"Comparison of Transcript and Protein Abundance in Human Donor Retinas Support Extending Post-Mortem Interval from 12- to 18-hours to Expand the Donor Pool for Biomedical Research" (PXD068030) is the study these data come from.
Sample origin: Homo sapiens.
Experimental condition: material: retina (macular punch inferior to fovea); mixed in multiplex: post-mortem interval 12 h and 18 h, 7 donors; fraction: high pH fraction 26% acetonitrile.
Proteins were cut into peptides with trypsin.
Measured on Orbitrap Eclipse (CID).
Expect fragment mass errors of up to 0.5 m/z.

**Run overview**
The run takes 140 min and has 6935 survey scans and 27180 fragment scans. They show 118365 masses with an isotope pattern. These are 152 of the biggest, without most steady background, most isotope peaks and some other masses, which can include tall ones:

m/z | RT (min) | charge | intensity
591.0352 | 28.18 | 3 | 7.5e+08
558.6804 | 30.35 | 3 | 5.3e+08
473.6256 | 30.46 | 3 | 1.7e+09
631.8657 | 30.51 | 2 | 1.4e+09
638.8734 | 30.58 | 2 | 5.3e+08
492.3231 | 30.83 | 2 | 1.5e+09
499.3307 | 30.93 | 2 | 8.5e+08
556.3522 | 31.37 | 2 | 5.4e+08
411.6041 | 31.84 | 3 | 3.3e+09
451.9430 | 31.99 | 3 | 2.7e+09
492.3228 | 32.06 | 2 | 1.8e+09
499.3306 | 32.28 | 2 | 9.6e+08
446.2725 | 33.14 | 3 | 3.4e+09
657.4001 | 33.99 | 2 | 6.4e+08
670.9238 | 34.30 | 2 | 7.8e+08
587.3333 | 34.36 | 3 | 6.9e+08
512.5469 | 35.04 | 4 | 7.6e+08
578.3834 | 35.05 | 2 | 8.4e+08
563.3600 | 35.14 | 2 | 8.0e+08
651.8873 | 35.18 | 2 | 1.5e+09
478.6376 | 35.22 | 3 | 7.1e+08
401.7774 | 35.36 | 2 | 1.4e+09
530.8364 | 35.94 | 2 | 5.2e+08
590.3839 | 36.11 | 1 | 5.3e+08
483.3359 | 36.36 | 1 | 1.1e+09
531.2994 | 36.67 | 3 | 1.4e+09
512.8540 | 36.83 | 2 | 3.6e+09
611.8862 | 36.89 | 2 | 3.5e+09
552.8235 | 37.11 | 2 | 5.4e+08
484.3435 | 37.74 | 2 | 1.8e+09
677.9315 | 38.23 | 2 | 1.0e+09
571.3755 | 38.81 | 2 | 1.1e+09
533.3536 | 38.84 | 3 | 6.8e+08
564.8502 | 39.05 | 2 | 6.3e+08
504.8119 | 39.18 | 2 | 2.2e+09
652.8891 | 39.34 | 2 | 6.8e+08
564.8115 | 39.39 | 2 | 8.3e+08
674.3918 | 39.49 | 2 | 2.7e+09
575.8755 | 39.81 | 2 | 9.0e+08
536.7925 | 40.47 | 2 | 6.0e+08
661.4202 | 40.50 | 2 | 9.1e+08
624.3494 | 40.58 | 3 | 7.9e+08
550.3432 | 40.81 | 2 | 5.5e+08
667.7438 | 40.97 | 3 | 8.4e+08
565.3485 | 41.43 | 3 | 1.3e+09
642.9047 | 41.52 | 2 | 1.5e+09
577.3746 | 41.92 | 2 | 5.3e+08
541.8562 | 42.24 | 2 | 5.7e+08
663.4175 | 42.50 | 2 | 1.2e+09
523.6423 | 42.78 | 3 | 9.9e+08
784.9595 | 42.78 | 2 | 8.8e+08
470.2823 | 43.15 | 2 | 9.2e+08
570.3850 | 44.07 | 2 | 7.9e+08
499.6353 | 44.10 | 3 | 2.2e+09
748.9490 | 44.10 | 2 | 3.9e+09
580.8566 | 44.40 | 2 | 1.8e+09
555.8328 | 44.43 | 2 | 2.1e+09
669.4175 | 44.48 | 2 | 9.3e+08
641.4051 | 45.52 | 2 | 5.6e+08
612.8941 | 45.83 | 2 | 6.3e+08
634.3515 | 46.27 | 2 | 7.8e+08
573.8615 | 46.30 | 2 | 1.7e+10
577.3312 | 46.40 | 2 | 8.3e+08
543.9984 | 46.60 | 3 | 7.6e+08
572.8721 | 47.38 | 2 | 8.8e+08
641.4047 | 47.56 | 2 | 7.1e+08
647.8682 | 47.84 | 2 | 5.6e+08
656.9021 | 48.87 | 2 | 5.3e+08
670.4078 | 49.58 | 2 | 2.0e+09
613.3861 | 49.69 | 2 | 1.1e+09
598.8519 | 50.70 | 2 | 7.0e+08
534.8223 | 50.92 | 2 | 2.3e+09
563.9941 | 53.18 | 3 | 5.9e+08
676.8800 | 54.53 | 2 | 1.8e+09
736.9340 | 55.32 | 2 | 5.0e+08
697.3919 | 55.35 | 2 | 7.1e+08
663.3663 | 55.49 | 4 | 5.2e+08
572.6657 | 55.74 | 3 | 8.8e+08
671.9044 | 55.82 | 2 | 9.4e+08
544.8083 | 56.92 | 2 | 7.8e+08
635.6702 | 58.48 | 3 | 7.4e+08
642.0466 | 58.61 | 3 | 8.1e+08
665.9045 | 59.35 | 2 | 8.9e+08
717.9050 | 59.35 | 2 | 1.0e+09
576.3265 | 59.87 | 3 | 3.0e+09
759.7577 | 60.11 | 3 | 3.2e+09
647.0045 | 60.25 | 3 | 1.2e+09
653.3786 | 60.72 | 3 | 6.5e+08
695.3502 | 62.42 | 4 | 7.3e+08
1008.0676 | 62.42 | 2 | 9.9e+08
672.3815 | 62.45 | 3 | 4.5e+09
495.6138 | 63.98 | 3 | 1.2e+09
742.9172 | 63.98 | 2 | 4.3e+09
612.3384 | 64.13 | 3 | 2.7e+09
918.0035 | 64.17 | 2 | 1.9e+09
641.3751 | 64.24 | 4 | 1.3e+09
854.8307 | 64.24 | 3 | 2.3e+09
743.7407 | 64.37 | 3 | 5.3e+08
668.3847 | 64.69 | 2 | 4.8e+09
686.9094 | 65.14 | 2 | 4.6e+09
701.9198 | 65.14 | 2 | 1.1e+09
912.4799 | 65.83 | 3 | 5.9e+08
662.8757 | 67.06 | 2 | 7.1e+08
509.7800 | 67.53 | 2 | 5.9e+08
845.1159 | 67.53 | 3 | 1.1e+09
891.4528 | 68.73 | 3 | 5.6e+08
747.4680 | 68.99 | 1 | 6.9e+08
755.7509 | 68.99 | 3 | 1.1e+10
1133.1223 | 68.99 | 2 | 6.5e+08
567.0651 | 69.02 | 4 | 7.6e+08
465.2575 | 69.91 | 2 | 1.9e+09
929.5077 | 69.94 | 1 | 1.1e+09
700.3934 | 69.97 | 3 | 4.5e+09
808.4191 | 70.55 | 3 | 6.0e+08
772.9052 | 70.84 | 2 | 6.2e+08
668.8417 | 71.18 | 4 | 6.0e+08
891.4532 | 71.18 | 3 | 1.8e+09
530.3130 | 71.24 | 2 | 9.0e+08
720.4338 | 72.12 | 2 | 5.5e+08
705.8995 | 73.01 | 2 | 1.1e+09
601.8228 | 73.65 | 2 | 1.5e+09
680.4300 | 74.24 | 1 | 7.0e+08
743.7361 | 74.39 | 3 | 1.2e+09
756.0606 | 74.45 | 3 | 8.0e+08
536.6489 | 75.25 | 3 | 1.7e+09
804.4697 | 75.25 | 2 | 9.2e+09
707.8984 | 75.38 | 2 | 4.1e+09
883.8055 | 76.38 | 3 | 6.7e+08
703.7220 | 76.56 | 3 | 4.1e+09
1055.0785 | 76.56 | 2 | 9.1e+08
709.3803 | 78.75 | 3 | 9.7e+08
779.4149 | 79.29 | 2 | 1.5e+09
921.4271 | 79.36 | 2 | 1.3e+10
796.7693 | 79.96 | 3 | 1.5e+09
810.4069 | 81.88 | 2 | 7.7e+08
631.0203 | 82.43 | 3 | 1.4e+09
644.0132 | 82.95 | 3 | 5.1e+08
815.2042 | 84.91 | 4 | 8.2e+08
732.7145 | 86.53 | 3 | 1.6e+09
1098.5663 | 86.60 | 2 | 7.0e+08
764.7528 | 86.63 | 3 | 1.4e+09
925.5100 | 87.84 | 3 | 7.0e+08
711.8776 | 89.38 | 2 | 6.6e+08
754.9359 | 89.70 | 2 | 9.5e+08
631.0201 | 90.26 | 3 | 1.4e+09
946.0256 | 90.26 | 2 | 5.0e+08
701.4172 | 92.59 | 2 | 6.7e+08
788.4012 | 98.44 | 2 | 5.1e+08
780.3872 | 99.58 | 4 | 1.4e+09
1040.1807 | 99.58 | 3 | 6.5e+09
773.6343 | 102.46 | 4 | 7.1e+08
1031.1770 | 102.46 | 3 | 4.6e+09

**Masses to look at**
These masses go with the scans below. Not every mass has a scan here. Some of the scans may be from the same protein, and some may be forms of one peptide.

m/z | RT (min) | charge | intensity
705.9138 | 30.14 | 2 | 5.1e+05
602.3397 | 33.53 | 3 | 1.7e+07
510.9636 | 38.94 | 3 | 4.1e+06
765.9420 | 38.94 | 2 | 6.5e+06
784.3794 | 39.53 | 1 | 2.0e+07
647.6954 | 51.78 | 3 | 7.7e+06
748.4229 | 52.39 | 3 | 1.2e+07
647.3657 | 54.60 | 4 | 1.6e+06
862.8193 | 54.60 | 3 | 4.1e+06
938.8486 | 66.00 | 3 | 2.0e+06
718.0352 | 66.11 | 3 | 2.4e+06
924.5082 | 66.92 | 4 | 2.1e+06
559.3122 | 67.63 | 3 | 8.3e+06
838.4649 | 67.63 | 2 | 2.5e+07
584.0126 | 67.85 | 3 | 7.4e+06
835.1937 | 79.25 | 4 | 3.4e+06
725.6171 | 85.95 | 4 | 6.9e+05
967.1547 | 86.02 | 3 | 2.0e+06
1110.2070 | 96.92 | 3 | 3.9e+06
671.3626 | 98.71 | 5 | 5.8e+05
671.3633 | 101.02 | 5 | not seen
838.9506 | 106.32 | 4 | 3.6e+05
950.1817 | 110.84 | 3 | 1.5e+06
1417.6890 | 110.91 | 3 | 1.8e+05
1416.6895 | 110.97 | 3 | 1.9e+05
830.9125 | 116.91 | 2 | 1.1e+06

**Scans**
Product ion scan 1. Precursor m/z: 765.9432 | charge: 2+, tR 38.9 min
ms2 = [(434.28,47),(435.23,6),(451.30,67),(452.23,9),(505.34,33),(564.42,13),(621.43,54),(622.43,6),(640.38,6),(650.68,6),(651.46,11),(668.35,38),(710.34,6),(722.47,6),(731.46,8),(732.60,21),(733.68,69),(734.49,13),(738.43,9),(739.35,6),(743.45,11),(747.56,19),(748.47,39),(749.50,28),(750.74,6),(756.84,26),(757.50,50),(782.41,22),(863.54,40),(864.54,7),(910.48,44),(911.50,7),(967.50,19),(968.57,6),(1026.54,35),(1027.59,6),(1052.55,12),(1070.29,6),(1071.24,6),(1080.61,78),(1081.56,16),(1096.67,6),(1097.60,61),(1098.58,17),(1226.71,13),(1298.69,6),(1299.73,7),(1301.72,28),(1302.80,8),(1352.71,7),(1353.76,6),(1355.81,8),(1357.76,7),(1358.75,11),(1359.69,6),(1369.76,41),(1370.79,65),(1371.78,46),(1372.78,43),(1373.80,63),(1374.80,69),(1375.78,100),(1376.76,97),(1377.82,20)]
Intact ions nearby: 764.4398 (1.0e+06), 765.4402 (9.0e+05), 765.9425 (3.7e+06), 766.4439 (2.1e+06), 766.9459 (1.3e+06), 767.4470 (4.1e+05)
Ion assignments:
ion	m/z
b_1	434.28
b_1 13C	435.23
y_1	451.30
y_1 13C	452.23
b_2	505.34
y_2	564.42
y_3	621.43
y_3 13C	622.43
a_3	640.38
b_3	668.35
y_4-H2O	731.46
y_4	749.50
p-H2O^2+	756.84
b_4	782.41
y_5	863.54
y_5 13C	864.54
b_5	910.48
b_5 13C	911.50
b_6	967.50
b_6 13C	968.57
y_6	1026.54
y_6 13C	1027.59
a_7	1052.55
b_7	1080.61
b_7 13C	1081.56
y_7	1097.60
y_7 13C	1098.58
First choice: [+304.2071]-EAYNQGLK[+304.2071]
Confidence in the match: 0.99

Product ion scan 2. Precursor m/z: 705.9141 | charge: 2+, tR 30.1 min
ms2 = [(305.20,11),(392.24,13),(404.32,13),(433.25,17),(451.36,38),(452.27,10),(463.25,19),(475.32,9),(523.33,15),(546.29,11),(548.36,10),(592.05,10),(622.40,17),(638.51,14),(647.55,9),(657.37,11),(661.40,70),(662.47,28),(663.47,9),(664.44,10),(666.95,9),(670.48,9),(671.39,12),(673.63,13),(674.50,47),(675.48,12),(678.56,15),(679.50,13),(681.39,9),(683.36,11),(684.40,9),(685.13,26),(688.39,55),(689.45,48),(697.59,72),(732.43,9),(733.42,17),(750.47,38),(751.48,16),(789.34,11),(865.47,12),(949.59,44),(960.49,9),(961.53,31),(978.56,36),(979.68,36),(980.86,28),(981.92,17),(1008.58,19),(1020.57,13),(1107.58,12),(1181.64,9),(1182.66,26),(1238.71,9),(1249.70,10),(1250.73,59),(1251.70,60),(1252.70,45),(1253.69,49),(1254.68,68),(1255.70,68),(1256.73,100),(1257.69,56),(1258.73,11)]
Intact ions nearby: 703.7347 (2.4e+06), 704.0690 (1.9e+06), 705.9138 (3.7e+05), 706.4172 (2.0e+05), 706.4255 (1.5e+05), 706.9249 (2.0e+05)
Ion assignments:
ion	m/z
b_1	433.25
y_1	451.36
y_1 13C	452.27
b_2	546.29
y_2-NH3	548.36
y_3	622.40
b_3	661.40
b_3 13C	662.47
y_4-NH3	733.42
y_4	750.47
y_4 13C	751.48
b_4	789.34
y_5	865.47
b_6	960.49
y_6	978.56
First choice: [+304.2071]-QLDQGNK[+304.2071]
Confidence in the match: 0.98

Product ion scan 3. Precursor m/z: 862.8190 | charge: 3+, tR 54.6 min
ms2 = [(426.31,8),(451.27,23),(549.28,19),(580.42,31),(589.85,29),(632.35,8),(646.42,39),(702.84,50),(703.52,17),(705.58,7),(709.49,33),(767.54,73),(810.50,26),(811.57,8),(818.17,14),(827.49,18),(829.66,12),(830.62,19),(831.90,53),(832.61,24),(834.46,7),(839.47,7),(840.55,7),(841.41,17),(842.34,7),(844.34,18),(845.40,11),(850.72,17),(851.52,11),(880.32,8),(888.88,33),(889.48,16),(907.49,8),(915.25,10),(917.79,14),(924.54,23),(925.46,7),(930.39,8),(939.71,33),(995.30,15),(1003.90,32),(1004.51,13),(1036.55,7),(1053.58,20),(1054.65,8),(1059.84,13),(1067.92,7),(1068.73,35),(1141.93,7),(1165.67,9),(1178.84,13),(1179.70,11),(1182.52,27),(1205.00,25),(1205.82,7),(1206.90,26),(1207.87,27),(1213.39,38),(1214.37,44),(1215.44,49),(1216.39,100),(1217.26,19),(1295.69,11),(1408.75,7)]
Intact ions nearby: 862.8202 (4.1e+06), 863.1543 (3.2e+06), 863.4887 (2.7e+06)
Ion assignments:
ion	m/z
b_2^2+	426.31
y_1	451.27
y_2	580.42
b_5^2+	589.85
b_6^2+	646.42
b_7^2+	702.84
y_3	709.49
b_8^2+	767.54
y_4	810.50
y_4 13C	811.57
b_9^2+	831.90
b_10^2+	888.88
y_5-NH3	907.49
y_5	924.54
y_5 13C	925.46
b_11^2+	939.71
b_12-H2O^2+	995.30
b_12^2+	1003.90
y_6-NH3	1036.55
y_6	1053.58
y_6 13C	1054.65
b_13-H2O^2+	1059.84
b_13^2+	1068.73
b_5	1178.84
b_5 13C	1179.70
y_7	1182.52
y_8	1295.69
y_9	1408.75
First choice: [+304.2071]-NK[+304.2071]PTELLEENTEEK[+304.2071]
Confidence in the match: 0.99

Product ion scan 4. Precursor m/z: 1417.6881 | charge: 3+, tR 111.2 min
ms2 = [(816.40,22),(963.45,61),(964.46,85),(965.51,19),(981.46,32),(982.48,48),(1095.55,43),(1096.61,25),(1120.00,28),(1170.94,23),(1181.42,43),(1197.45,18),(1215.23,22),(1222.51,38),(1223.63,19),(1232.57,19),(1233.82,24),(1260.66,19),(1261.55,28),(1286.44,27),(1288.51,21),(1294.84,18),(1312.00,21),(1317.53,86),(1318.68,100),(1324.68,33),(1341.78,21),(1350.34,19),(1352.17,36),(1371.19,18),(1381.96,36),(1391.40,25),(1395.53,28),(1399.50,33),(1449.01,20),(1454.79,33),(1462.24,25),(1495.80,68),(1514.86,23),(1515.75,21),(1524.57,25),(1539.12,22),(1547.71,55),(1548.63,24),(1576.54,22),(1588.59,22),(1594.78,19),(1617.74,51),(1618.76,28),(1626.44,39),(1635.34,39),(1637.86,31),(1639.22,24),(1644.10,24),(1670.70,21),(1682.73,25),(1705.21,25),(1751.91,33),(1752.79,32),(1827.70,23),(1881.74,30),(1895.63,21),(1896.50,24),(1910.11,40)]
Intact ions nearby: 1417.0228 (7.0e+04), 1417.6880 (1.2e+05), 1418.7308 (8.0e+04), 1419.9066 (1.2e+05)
Ion assignments:
ion	m/z
y_8	816.40
y_9	963.45
b_6	981.46
y_22^2+ or b_17^2+	1120.00
b_18^2+	1170.94
b_8	1222.51
b_8 13C	1223.63
b_20-H2O^2+	1233.82
y_12	1260.66
y_13	1317.53
y_16	1617.74
y_16 13C	1618.76
b_12	1637.86
b_14	1881.74
First choice: [+304.2071]-EDSTMILQTGQEIMELDTSGFATQGPTVFAGNIGDNR selected as M+3
Confidence in the match: 0.65
Could also be: [+304.2071]-EDSTMILQ[+0.9840]TGQEIMELDTSGFATQGPTVFAGNIGDNR selected as M+2 [0.10]; [+304.2071]-EDSTMILQTGQEIMELDTSGFATQ[+0.9840]GPTVFAGNIGDNR selected as M+2 [0.10]
Deamidation and a 13C precursor both add about 1 Da.

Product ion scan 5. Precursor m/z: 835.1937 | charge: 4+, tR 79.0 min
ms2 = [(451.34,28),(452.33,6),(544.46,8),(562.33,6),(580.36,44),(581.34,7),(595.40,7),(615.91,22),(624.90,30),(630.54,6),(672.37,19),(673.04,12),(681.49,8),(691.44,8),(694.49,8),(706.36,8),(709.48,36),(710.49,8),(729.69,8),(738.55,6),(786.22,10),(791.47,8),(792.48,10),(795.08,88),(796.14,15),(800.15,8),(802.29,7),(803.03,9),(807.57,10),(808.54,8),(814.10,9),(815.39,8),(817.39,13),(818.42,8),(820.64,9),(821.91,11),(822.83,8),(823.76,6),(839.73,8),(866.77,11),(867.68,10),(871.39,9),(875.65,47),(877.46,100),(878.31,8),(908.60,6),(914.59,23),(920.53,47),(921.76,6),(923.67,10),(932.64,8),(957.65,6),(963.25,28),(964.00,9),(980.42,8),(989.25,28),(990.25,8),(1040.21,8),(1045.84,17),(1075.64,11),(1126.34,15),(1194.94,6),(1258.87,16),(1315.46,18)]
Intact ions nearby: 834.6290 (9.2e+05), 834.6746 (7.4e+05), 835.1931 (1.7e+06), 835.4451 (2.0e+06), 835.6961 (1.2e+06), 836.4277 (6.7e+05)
Ion assignments:
ion	m/z
y_1	451.34
y_1 13C	452.33
y_6^2+	544.46
y_2-H2O	562.33
y_2	580.36
y_2 13C	581.34
b_8^2+	624.90
y_9^2+	694.49
y_3	709.48
y_3 13C	710.49
b_11-H2O^2+	786.22
b_11^2+	795.08
y_12^2+	875.65
y_14^2+	989.25
b_15^2+	1040.21
y_15^2+	1045.84
b_16^2+	1075.64
b_17^2+	1126.34
b_18^2+	1194.94
b_19^2+	1258.87
b_20^2+	1315.46
First choice: [+304.2071]-QLTEEQNTLNISFQQATHQLEEK[+304.2071]
Confidence in the match: 0.99

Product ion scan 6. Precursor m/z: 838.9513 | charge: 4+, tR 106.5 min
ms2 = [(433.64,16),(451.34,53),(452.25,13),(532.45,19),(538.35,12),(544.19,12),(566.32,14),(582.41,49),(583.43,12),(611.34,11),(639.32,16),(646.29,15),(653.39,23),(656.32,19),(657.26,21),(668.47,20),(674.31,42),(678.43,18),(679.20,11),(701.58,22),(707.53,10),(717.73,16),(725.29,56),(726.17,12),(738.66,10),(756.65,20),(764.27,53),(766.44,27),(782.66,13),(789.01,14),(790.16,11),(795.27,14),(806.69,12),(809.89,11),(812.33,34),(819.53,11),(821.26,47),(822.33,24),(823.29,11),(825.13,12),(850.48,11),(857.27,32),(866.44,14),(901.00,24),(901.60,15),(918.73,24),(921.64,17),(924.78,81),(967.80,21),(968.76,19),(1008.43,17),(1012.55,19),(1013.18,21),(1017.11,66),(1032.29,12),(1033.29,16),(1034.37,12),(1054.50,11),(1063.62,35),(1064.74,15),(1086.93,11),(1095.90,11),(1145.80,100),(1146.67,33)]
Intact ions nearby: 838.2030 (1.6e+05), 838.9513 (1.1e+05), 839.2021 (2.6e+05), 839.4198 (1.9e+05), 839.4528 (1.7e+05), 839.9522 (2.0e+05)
Ion assignments:
ion	m/z
y_1	451.34
y_1 13C	452.25
y_7^2+	532.45
y_2	582.41
y_2 13C	583.43
y_3	653.39
y_4	766.44
b_12^2+	821.26
y_16^2+	1013.18
b_15^2+	1017.11
y_7	1063.62
y_7 13C	1064.74
b_18^2+	1145.80
First choice: [+304.2071]-VDIDDHTDLAIEYEVSAVPTVLAMK[+304.2071]
Confidence in the match: 0.99

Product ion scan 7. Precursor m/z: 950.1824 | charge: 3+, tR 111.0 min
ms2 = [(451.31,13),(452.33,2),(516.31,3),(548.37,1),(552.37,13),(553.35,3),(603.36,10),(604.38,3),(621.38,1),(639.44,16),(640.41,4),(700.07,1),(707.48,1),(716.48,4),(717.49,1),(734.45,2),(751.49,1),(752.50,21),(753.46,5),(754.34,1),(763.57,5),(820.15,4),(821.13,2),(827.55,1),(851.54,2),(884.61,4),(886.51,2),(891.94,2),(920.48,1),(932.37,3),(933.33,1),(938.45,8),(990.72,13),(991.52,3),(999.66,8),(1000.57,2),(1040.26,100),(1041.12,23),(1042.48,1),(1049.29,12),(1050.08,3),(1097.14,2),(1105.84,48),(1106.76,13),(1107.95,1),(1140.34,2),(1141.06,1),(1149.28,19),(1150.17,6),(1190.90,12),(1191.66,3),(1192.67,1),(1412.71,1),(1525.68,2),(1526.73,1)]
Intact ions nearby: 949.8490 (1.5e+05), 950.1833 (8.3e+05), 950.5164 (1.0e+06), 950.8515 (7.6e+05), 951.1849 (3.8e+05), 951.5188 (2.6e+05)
Ion assignments:
ion	m/z
y_1	451.31
y_1 13C	452.33
y_2	552.37
y_2 13C	553.35
b_3-H2O	603.36
y_3	639.44
y_3 13C	640.41
b_4-H2O	716.48
b_4-H2O 13C	717.49
y_4	752.50
y_4 13C	753.46
b_12^2+	820.15
y_5	851.54
b_13^2+	884.61
b_15-H2O^2+	990.72
b_15^2+	999.66
b_16-H2O^2+	1040.26
b_16^2+ or y_16-H2O^2+	1049.29
b_17^2+	1105.84
b_18-H2O^2+	1140.34
b_18^2+	1149.28
b_19-H2O^2+	1190.90
b_10	1412.71
First choice: [+304.2071]-TSQIGESFEEILEETVISTK[+304.2071]
Confidence in the match: 0.99

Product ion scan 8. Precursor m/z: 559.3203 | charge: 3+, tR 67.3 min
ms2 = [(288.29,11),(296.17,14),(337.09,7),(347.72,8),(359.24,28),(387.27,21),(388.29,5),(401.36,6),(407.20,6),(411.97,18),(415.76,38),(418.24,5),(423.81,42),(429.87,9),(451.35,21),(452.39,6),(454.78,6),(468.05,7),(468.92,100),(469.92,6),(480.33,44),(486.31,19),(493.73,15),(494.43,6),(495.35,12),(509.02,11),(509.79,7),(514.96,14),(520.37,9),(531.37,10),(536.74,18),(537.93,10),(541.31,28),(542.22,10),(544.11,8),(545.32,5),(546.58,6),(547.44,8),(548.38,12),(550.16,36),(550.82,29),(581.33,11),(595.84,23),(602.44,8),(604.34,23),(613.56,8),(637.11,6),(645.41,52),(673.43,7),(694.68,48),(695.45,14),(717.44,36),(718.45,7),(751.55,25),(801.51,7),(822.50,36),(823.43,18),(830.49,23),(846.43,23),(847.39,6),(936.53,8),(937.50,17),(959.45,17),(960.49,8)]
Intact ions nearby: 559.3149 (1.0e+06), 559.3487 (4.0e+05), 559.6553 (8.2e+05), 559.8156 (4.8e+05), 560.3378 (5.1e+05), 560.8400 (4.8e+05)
Ion assignments:
ion	m/z
y_2	288.29
y_6^2+ or b_4^2+	359.24
y_3	387.27
y_3 13C	388.29
y_7^2+	415.76
b_5^2+	423.81
y_8^2+ or b_6^2+	480.33
y_4	486.31
y_9^2+	536.74
b_8^2+	595.84
b_3	604.34
b_9^2+	645.41
b_10^2+	694.68
y_6 or b_4	717.44
b_11^2+	751.55
y_7	830.49
b_5	846.43
b_5 13C	847.39
y_8 or b_6	959.45
First choice: [+304.2071]-GNQLEIC[+57.0215]AVVLR
Confidence in the match: 0.99

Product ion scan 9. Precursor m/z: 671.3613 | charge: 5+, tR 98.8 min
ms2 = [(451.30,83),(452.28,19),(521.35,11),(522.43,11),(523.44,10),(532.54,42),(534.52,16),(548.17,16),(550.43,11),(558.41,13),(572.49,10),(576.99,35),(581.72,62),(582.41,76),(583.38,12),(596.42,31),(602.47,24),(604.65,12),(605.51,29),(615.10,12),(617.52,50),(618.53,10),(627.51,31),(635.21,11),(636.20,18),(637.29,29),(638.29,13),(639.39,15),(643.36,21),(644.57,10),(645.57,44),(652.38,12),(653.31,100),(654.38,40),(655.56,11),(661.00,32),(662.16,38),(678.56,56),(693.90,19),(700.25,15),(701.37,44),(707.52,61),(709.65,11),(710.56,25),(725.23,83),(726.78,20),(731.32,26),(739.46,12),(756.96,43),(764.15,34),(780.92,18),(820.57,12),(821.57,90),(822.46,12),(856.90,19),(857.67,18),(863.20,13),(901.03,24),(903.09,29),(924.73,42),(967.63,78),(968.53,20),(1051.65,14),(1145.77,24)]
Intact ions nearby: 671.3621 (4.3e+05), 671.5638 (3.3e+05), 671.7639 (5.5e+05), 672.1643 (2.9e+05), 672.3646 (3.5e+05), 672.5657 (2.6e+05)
The same neutral mass as scan 6, at another charge, but 8 min earlier. The peaks in common include that scan's b_12^2+, y_1, y_2, y_3 and y_7^2+.
Ion assignments:
ion	m/z
y_1	451.30
y_1 13C	452.28
y_7^2+	532.54
y_2	582.41
y_2 13C	583.38
y_9^2+	617.52
y_3	653.31
y_3 13C	654.38
y_10^2+	661.00
y_11^2+	710.56
b_11^2+	756.96
b_12^2+	821.57
b_13^2+	903.09
b_14^2+	967.63
b_16-H2O^2+	1051.65
b_18^2+ or y_8-NH3	1145.77
First choice: [+304.2071]-VDIDDHTDLAIEYEVSAVPTVLAMK[+304.2071]
Confidence in the match: 0.99

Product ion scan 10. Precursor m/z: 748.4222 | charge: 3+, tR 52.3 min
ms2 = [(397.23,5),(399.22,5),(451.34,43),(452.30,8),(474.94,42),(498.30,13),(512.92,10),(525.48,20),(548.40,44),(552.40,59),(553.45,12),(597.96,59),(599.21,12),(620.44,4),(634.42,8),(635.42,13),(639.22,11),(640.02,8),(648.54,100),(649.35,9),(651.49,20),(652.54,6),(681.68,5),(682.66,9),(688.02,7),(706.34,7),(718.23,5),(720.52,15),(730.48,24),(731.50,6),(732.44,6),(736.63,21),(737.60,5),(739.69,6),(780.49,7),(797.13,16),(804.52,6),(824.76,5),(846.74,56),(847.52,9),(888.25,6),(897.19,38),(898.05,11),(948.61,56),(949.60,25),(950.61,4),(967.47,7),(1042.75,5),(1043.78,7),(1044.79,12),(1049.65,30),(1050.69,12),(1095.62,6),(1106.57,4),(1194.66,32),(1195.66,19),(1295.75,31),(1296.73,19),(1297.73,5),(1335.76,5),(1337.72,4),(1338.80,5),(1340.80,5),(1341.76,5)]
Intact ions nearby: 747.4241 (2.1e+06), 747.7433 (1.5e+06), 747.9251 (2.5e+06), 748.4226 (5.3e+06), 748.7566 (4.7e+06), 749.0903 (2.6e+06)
Ion assignments:
ion	m/z
y_1	451.34
y_1 13C	452.30
y_6^2+	474.94
b_7^2+	512.92
y_7^2+	525.48
b_8^2+	548.40
y_2	552.40
y_2 13C	553.45
b_9^2+	597.96
y_3-NH3	634.42
b_10^2+	648.54
y_3	651.49
y_3 13C	652.54
b_11-H2O^2+	688.02
y_11^2+	720.52
b_12^2+	732.44
y_4	780.49
b_13^2+	797.13
b_5	804.52
b_14^2+	846.74
b_15^2+	897.19
y_6	948.61
y_6 13C	949.60
b_6	967.47
y_7	1049.65
y_7 13C	1050.69
b_8	1095.62
b_9	1194.66
b_9 13C	1195.66
b_10	1295.75
b_10 13C	1296.73
First choice: [+304.2071]-SVQGQYGAVTPAEVTK[+304.2071]
Confidence in the match: 0.99

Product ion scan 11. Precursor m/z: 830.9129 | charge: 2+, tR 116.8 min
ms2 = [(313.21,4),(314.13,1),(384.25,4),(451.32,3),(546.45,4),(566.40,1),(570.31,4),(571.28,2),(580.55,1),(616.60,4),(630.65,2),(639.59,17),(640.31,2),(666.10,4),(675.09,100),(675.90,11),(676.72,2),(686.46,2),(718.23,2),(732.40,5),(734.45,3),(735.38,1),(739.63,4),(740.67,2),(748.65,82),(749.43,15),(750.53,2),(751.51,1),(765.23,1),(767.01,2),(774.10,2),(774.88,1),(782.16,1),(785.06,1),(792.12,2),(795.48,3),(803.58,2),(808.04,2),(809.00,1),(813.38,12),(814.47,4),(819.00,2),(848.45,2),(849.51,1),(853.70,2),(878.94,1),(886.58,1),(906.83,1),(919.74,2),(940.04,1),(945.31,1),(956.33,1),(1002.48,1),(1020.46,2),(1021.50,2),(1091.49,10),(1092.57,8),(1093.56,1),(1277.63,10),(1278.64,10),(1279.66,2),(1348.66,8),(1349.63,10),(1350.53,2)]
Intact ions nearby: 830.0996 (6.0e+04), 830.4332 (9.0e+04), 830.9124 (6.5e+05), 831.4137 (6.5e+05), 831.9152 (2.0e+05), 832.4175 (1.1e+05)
Ion assignments:
ion	m/z
y_2	313.21
y_3	384.25
y_4	570.31
y_7-H2O	795.48
y_7	813.38
y_7 13C	814.47
b_5	848.45
b_5 13C	849.51
b_8	1091.49
b_8 13C	1092.57
b_9	1277.63
b_9 13C	1278.64
b_10	1348.66
First choice: [+304.2071]-IDSDLGDAWAFF
Confidence in the match: 0.90

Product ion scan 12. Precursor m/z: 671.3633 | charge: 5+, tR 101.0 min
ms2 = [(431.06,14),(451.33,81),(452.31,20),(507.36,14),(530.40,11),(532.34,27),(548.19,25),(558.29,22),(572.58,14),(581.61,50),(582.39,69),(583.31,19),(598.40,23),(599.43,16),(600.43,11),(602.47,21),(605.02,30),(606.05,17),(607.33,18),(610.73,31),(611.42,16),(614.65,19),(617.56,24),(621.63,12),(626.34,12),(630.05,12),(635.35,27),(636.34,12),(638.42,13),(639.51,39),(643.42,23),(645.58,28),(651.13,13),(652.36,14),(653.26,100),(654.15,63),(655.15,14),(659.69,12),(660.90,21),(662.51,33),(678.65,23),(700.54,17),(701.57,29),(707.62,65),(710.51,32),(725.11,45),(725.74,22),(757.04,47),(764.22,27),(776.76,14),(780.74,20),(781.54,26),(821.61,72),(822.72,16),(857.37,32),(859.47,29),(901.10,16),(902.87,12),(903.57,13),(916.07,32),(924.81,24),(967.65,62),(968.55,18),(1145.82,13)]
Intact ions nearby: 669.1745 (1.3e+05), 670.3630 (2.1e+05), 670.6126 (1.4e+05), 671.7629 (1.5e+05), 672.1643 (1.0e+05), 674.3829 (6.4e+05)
The same neutral mass as scan 6, at another charge, but 5 min earlier. Shared peaks include that scan's b_12^2+, b_18^2+, y_1, y_2 and y_3.
Ion assignments:
ion	m/z
y_1	451.33
y_1 13C	452.31
y_2	582.39
y_2 13C	583.31
y_9^2+	617.56
y_3-H2O	635.35
y_3-H2O 13C	636.34
y_3	653.26
b_10^2+	700.54
y_11^2+	710.51
b_11^2+	757.04
b_12^2+	821.61
b_13^2+	902.87
b_14^2+	967.65
b_18^2+	1145.82
First choice: [+304.2071]-VDIDDHTDLAIEYEVSAVPTVLAMK[+304.2071]
Confidence in the match: 0.99

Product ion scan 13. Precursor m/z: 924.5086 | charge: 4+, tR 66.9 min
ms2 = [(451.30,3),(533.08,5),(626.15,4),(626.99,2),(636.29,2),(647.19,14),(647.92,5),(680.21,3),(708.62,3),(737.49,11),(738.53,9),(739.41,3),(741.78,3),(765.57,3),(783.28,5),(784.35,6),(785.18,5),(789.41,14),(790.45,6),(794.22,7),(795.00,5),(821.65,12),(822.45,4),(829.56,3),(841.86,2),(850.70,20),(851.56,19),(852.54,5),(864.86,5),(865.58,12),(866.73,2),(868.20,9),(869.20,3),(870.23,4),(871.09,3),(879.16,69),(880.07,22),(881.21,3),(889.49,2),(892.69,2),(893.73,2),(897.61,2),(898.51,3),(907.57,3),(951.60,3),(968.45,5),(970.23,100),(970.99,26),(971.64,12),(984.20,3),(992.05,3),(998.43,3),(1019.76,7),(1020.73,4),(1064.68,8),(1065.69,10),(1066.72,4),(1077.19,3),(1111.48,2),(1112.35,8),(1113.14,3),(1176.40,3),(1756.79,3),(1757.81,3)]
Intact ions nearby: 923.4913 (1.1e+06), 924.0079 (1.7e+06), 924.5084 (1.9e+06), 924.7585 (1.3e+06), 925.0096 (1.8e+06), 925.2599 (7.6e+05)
Ion assignments:
ion	m/z
y_1	451.30
y_14^3+	647.19
y_9^2+	708.62
b_4	789.41
b_4 13C	790.45
y_11^2+	821.65
b_14^2+	879.16
y_14^2+	970.23
b_16^2+	984.20
y_15^2+	1019.76
y_17^2+	1112.35
y_18^2+	1176.40
b_14	1756.79
b_14 13C	1757.81
First choice: [+304.2071]-ENLQPQSSGVQGQVPISPEPLQRPEMLK[+304.2071]
Confidence in the match: 0.90

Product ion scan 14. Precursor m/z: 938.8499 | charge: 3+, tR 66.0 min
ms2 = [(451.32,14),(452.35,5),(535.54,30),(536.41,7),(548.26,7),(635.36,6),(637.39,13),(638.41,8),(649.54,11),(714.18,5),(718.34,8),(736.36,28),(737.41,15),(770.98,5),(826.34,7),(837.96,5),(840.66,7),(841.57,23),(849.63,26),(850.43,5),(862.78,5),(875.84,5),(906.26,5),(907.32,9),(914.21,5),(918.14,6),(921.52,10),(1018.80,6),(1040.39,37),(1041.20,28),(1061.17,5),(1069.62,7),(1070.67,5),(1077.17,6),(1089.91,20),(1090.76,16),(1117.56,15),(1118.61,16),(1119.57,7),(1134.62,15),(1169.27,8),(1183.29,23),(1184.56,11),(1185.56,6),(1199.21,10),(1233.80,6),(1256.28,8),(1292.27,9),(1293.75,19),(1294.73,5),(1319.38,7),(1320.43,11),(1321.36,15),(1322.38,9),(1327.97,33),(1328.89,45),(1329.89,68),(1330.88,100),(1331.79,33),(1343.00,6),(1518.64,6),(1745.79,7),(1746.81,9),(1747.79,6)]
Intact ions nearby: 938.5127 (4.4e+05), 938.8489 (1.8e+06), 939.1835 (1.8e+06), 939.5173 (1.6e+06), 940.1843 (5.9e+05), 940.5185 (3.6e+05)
Ion assignments:
ion	m/z
y_1	451.32
y_1 13C	452.35
y_3^2+	535.54
b_2	548.26
b_3	635.36
y_2	637.39
y_5^2+	649.54
y_6^2+	714.18
b_4-H2O	718.34
b_4	736.36
b_4 13C	737.41
y_12^2+	1040.39
y_3	1069.62
y_3 13C	1070.67
b_14^2+	1089.91
y_14^2+	1134.62
y_4	1184.56
y_4 13C	1185.56
b_13	1745.79
b_13 13C	1746.81
First choice: [+304.2071]-NESTPPSEELELDK[+304.2071]WK[+304.2071]
Confidence in the match: 0.99

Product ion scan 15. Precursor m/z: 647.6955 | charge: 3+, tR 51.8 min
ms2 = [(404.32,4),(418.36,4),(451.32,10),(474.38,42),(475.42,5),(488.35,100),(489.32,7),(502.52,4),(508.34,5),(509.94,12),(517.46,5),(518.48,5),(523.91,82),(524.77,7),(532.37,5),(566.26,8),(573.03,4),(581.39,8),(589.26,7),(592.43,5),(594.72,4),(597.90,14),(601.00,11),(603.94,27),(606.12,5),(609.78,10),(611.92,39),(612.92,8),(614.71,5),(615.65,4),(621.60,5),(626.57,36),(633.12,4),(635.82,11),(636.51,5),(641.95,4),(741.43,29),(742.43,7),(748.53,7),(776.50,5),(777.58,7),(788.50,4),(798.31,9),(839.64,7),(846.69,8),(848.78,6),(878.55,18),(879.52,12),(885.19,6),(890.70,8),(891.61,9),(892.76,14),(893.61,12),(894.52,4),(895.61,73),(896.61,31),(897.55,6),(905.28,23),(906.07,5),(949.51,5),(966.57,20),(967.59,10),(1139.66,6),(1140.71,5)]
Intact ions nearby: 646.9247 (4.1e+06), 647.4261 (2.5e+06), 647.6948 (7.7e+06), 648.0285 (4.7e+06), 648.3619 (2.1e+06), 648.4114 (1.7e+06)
Ion assignments:
ion	m/z
b_5^2+	488.35
b_6^2+	523.91
b_12^3+	566.26
b_2	581.39
y_11^2+	601.00
b_13^3+	603.94
b_3	741.43
b_3 13C	742.43
b_10^2+	748.53
b_11^2+ or y_7	798.31
y_8-NH3	878.55
y_8-NH3 13C	879.52
y_8	895.61
y_8 13C	896.61
b_13^2+	905.28
y_9	966.57
y_9 13C	967.59
First choice: [+304.2071]-YIC[+57.0215]PHAPVRPVTLN
Confidence in the match: 0.99

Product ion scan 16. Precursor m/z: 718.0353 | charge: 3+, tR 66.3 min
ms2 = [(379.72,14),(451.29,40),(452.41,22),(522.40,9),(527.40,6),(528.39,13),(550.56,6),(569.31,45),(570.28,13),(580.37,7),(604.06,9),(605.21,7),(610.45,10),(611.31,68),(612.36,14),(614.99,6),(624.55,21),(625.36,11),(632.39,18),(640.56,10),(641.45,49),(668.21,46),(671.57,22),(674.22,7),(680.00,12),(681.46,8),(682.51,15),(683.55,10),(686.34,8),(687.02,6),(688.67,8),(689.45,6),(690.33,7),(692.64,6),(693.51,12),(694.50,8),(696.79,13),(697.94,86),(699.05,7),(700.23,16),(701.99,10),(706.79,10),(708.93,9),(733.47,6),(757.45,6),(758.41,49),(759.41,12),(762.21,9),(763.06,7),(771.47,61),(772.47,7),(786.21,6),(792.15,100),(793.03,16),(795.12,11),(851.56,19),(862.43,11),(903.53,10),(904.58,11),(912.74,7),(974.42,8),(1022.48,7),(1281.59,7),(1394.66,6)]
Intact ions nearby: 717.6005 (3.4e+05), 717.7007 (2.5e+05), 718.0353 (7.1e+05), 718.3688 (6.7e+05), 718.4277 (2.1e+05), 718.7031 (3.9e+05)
Ion assignments:
ion	m/z
y_3^2+	379.72
y_1	451.29
y_6^2+	522.40
b_8-H2O^2+	604.06
y_2	611.31
y_2 13C	612.36
b_3	632.39
b_9^2+	641.45
b_10^2+	697.94
b_4	733.47
y_3	758.41
y_3 13C	759.41
b_11^2+	771.47
b_12^2+	851.56
b_5	862.43
b_6	1022.48
b_9	1281.59
b_10	1394.66
First choice: [+304.2071]-VEVTEC[+57.0215]SDGLFC[+57.0215]K[+304.2071]
Confidence in the match: 0.99

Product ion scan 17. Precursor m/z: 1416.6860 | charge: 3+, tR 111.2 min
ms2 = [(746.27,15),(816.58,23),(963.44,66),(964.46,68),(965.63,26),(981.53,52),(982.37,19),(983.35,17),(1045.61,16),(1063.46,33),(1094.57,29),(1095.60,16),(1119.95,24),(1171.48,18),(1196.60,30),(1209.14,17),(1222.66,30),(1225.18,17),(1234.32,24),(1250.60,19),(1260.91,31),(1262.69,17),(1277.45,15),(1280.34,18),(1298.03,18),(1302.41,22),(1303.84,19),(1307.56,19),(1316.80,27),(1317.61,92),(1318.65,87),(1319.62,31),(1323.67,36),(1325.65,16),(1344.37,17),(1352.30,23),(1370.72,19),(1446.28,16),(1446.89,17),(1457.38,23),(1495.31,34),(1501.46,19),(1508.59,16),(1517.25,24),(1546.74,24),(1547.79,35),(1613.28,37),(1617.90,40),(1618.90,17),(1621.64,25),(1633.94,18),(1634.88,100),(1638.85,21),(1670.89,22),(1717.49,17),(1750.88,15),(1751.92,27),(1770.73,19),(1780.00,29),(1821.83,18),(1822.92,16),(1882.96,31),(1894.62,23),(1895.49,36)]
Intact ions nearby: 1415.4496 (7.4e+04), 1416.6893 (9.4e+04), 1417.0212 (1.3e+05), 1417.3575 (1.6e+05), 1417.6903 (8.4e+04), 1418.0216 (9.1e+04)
Ion assignments:
ion	m/z
y_9	963.44
b_6	981.53
b_6 13C	982.37
y_21^2+	1063.46
b_7	1094.57
b_7 13C	1095.60
b_8	1222.66
y_13	1317.61
y_13 13C	1318.65
b_9	1323.67
y_26^2+	1370.72
b_24-H2O^2+	1457.38
y_15	1546.74
y_16	1617.90
y_16 13C	1618.90
b_13	1750.88
y_18	1821.83
y_18 13C	1822.92
b_33^2+	1894.62
First choice: [+304.2071]-EDSTMILQTGQEIMELDTSGFATQGPTVFAGNIGDNR
Confidence in the match: 0.90

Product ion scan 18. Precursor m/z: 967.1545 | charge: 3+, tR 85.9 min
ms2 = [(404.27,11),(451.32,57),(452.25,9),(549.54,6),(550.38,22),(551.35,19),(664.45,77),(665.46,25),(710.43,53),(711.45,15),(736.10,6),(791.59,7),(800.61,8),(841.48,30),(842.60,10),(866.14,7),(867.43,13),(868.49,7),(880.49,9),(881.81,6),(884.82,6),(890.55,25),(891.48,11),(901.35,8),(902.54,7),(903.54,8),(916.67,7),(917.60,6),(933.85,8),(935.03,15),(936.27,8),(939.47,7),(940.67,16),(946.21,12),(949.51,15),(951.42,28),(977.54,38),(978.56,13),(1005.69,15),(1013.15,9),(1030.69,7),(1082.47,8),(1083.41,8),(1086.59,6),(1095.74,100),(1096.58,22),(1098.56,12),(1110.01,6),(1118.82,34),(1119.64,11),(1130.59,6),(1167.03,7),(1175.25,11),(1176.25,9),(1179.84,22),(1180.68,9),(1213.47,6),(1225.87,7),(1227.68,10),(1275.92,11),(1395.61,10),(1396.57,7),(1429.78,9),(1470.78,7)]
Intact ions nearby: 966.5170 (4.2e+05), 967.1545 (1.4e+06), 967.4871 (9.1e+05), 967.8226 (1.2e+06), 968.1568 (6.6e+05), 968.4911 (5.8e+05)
Ion assignments:
ion	m/z
b_1	404.27
y_1	451.32
y_1 13C	452.25
y_2	550.38
b_3	664.45
b_3 13C	665.46
y_3	710.43
y_3 13C	711.45
y_9^2+	736.10
y_10^2+	800.61
y_4	841.48
y_4 13C	842.60
b_5	890.55
b_5 13C	891.48
y_5-H2O	951.42
b_6	977.54
b_6 13C	978.56
y_14^2+	1005.69
b_16-H2O^2+	1086.59
b_16^2+	1095.74
y_6	1098.56
y_16^2+	1118.82
y_17^2+	1175.25
y_7	1227.68
y_8-H2O	1395.61
y_8-H2O 13C	1396.57
b_10	1429.78
y_9	1470.78
First choice: [+304.2071]-VFLPESPPEEGWEEQMC[+57.0215]VK[+304.2071]
Confidence in the match: 0.99

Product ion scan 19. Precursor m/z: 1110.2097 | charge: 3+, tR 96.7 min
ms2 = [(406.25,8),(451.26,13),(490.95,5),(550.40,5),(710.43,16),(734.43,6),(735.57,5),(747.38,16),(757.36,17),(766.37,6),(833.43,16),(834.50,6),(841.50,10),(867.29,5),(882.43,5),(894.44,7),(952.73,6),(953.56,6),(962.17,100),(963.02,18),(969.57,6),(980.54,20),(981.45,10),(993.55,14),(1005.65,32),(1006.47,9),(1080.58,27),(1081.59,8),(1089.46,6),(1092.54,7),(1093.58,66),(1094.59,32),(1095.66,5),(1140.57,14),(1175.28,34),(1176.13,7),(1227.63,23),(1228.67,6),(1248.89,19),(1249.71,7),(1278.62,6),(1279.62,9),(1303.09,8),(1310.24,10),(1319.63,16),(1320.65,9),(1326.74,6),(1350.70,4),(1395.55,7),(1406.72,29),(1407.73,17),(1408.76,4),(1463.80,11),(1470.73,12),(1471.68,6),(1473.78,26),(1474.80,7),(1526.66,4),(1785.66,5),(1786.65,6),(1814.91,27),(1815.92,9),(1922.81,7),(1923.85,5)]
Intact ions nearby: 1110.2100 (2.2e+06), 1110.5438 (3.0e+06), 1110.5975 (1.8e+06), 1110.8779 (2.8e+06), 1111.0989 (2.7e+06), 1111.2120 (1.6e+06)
Compared with scan 18, the neutral mass is about 429.17 Da heavier. Recurring here: that scan's y_1, y_2, y_3, y_4, y_7, y_9, y_14^2+ and y_17^2+. Moved by the same mass, divided by the ion's charge: scan 18's b_1 to 833.43 (b_5 here), b_3 to 1093.58 (b_7 here), b_5 to 1319.63 (b_9 here), b_6 to 1406.72 (b_10 here), b_16^2+ to 1310.24 (b_20^2+ here).
Ion assignments:
ion	m/z
y_1	451.26
y_2	550.40
y_3	710.43
b_4	734.43
b_5	833.43
b_5 13C	834.50
y_4	841.50
y_13^2+	962.17
y_5	969.57
b_6	980.54
b_6 13C	981.45
y_14^2+	1005.65
y_6-H2O	1080.58
b_7	1093.58
b_7 13C	1094.59
y_17^2+	1175.28
y_7	1227.63
y_7 13C	1228.67
y_18^2+	1248.89
b_20^2+	1310.24
b_9	1319.63
b_9 13C	1320.65
b_10	1406.72
b_10 13C	1407.73
y_9	1470.73
y_9 13C	1471.68
y_13	1922.81
y_13 13C	1923.85
First choice: [+304.2071]-GADWVFLPESPPEEGWEEQMC[+57.0215]VK[+304.2071]
Confidence in the match: 0.99

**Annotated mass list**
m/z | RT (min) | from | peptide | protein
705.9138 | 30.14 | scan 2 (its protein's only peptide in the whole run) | [+304.2071]-QLDQGNK[+304.2071] | SPART (rests on one peptide)
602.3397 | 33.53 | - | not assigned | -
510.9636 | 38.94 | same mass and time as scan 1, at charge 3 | [+304.2071]-EAYNQGLK[+304.2071] | PRPF6
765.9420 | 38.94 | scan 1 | [+304.2071]-EAYNQGLK[+304.2071] | PRPF6
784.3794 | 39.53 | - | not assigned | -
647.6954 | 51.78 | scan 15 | [+304.2071]-YIC[+57.0215]PHAPVRPVTLN | LYPLA1
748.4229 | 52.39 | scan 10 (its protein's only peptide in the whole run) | [+304.2071]-SVQGQYGAVTPAEVTK[+304.2071] | PCBP4 (rests on one peptide)
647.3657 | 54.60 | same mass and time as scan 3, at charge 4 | [+304.2071]-NK[+304.2071]PTELLEENTEEK[+304.2071] | GOLGA4
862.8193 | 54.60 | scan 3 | [+304.2071]-NK[+304.2071]PTELLEENTEEK[+304.2071] | GOLGA4
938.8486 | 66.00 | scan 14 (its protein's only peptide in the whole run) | [+304.2071]-NESTPPSEELELDK[+304.2071]WK[+304.2071] | TRMT10C (rests on one peptide)
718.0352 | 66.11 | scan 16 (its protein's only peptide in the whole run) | [+304.2071]-VEVTEC[+57.0215]SDGLFC[+57.0215]K[+304.2071] | KDR (rests on one peptide)
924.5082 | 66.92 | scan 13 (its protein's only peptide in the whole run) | [+304.2071]-ENLQPQSSGVQGQVPISPEPLQRPEMLK[+304.2071] | CUEDC2 (rests on one peptide)
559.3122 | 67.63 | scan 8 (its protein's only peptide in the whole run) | [+304.2071]-GNQLEIC[+57.0215]AVVLR | MRPS24 (rests on one peptide)
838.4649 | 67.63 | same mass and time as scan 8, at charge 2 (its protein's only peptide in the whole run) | [+304.2071]-GNQLEIC[+57.0215]AVVLR | MRPS24 (rests on one peptide)
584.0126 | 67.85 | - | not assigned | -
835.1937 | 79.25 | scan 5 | [+304.2071]-QLTEEQNTLNISFQQATHQLEEK[+304.2071] | GOLGA4
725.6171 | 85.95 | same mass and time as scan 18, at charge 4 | [+304.2071]-VFLPESPPEEGWEEQMC[+57.0215]VK[+304.2071] | PFKP
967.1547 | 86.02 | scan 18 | [+304.2071]-VFLPESPPEEGWEEQMC[+57.0215]VK[+304.2071] | PFKP
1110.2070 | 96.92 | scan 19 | [+304.2071]-GADWVFLPESPPEEGWEEQMC[+57.0215]VK[+304.2071] | PFKP
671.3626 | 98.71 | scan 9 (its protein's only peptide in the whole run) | [+304.2071]-VDIDDHTDLAIEYEVSAVPTVLAMK[+304.2071] | TXN2 (rests on one peptide)
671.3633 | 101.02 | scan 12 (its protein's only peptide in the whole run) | [+304.2071]-VDIDDHTDLAIEYEVSAVPTVLAMK[+304.2071] | TXN2 (rests on one peptide)
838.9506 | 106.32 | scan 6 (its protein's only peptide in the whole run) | [+304.2071]-VDIDDHTDLAIEYEVSAVPTVLAMK[+304.2071] | TXN2 (rests on one peptide)
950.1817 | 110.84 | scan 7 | [+304.2071]-TSQIGESFEEILEETVISTK[+304.2071] | INA
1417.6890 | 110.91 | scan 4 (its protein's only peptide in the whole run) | [+304.2071]-EDSTMILQTGQEIMELDTSGFATQGPTVFAGNIGDNR selected as M+3 (uncertain) | CPSF1, if the peptide is right (rests on one peptide)
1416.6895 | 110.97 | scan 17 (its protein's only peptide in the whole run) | [+304.2071]-EDSTMILQTGQEIMELDTSGFATQGPTVFAGNIGDNR | CPSF1 (rests on one peptide)
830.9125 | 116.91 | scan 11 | [+304.2071]-IDSDLGDAWAFF | PRPF6

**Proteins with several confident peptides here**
- Scans 1 and 11: 2 peptides of Pre-mRNA-processing factor 6 (PRPF6, O94906). These scans cover residues 730-737 and 870-881 of its 941 residues.
- Scans 3 and 5: 2 peptides of Golgin subfamily A member 4 (GOLGA4, Q13439). These scans cover residues 1280-1302 and 1894-1907 of its 2230 residues.
- Scans 18 and 19: 2 peptides of ATP-dependent 6-phosphofructokinase, platelet type (PFKP, Q01813). These scans cover residues 233-255 of its 784 residues.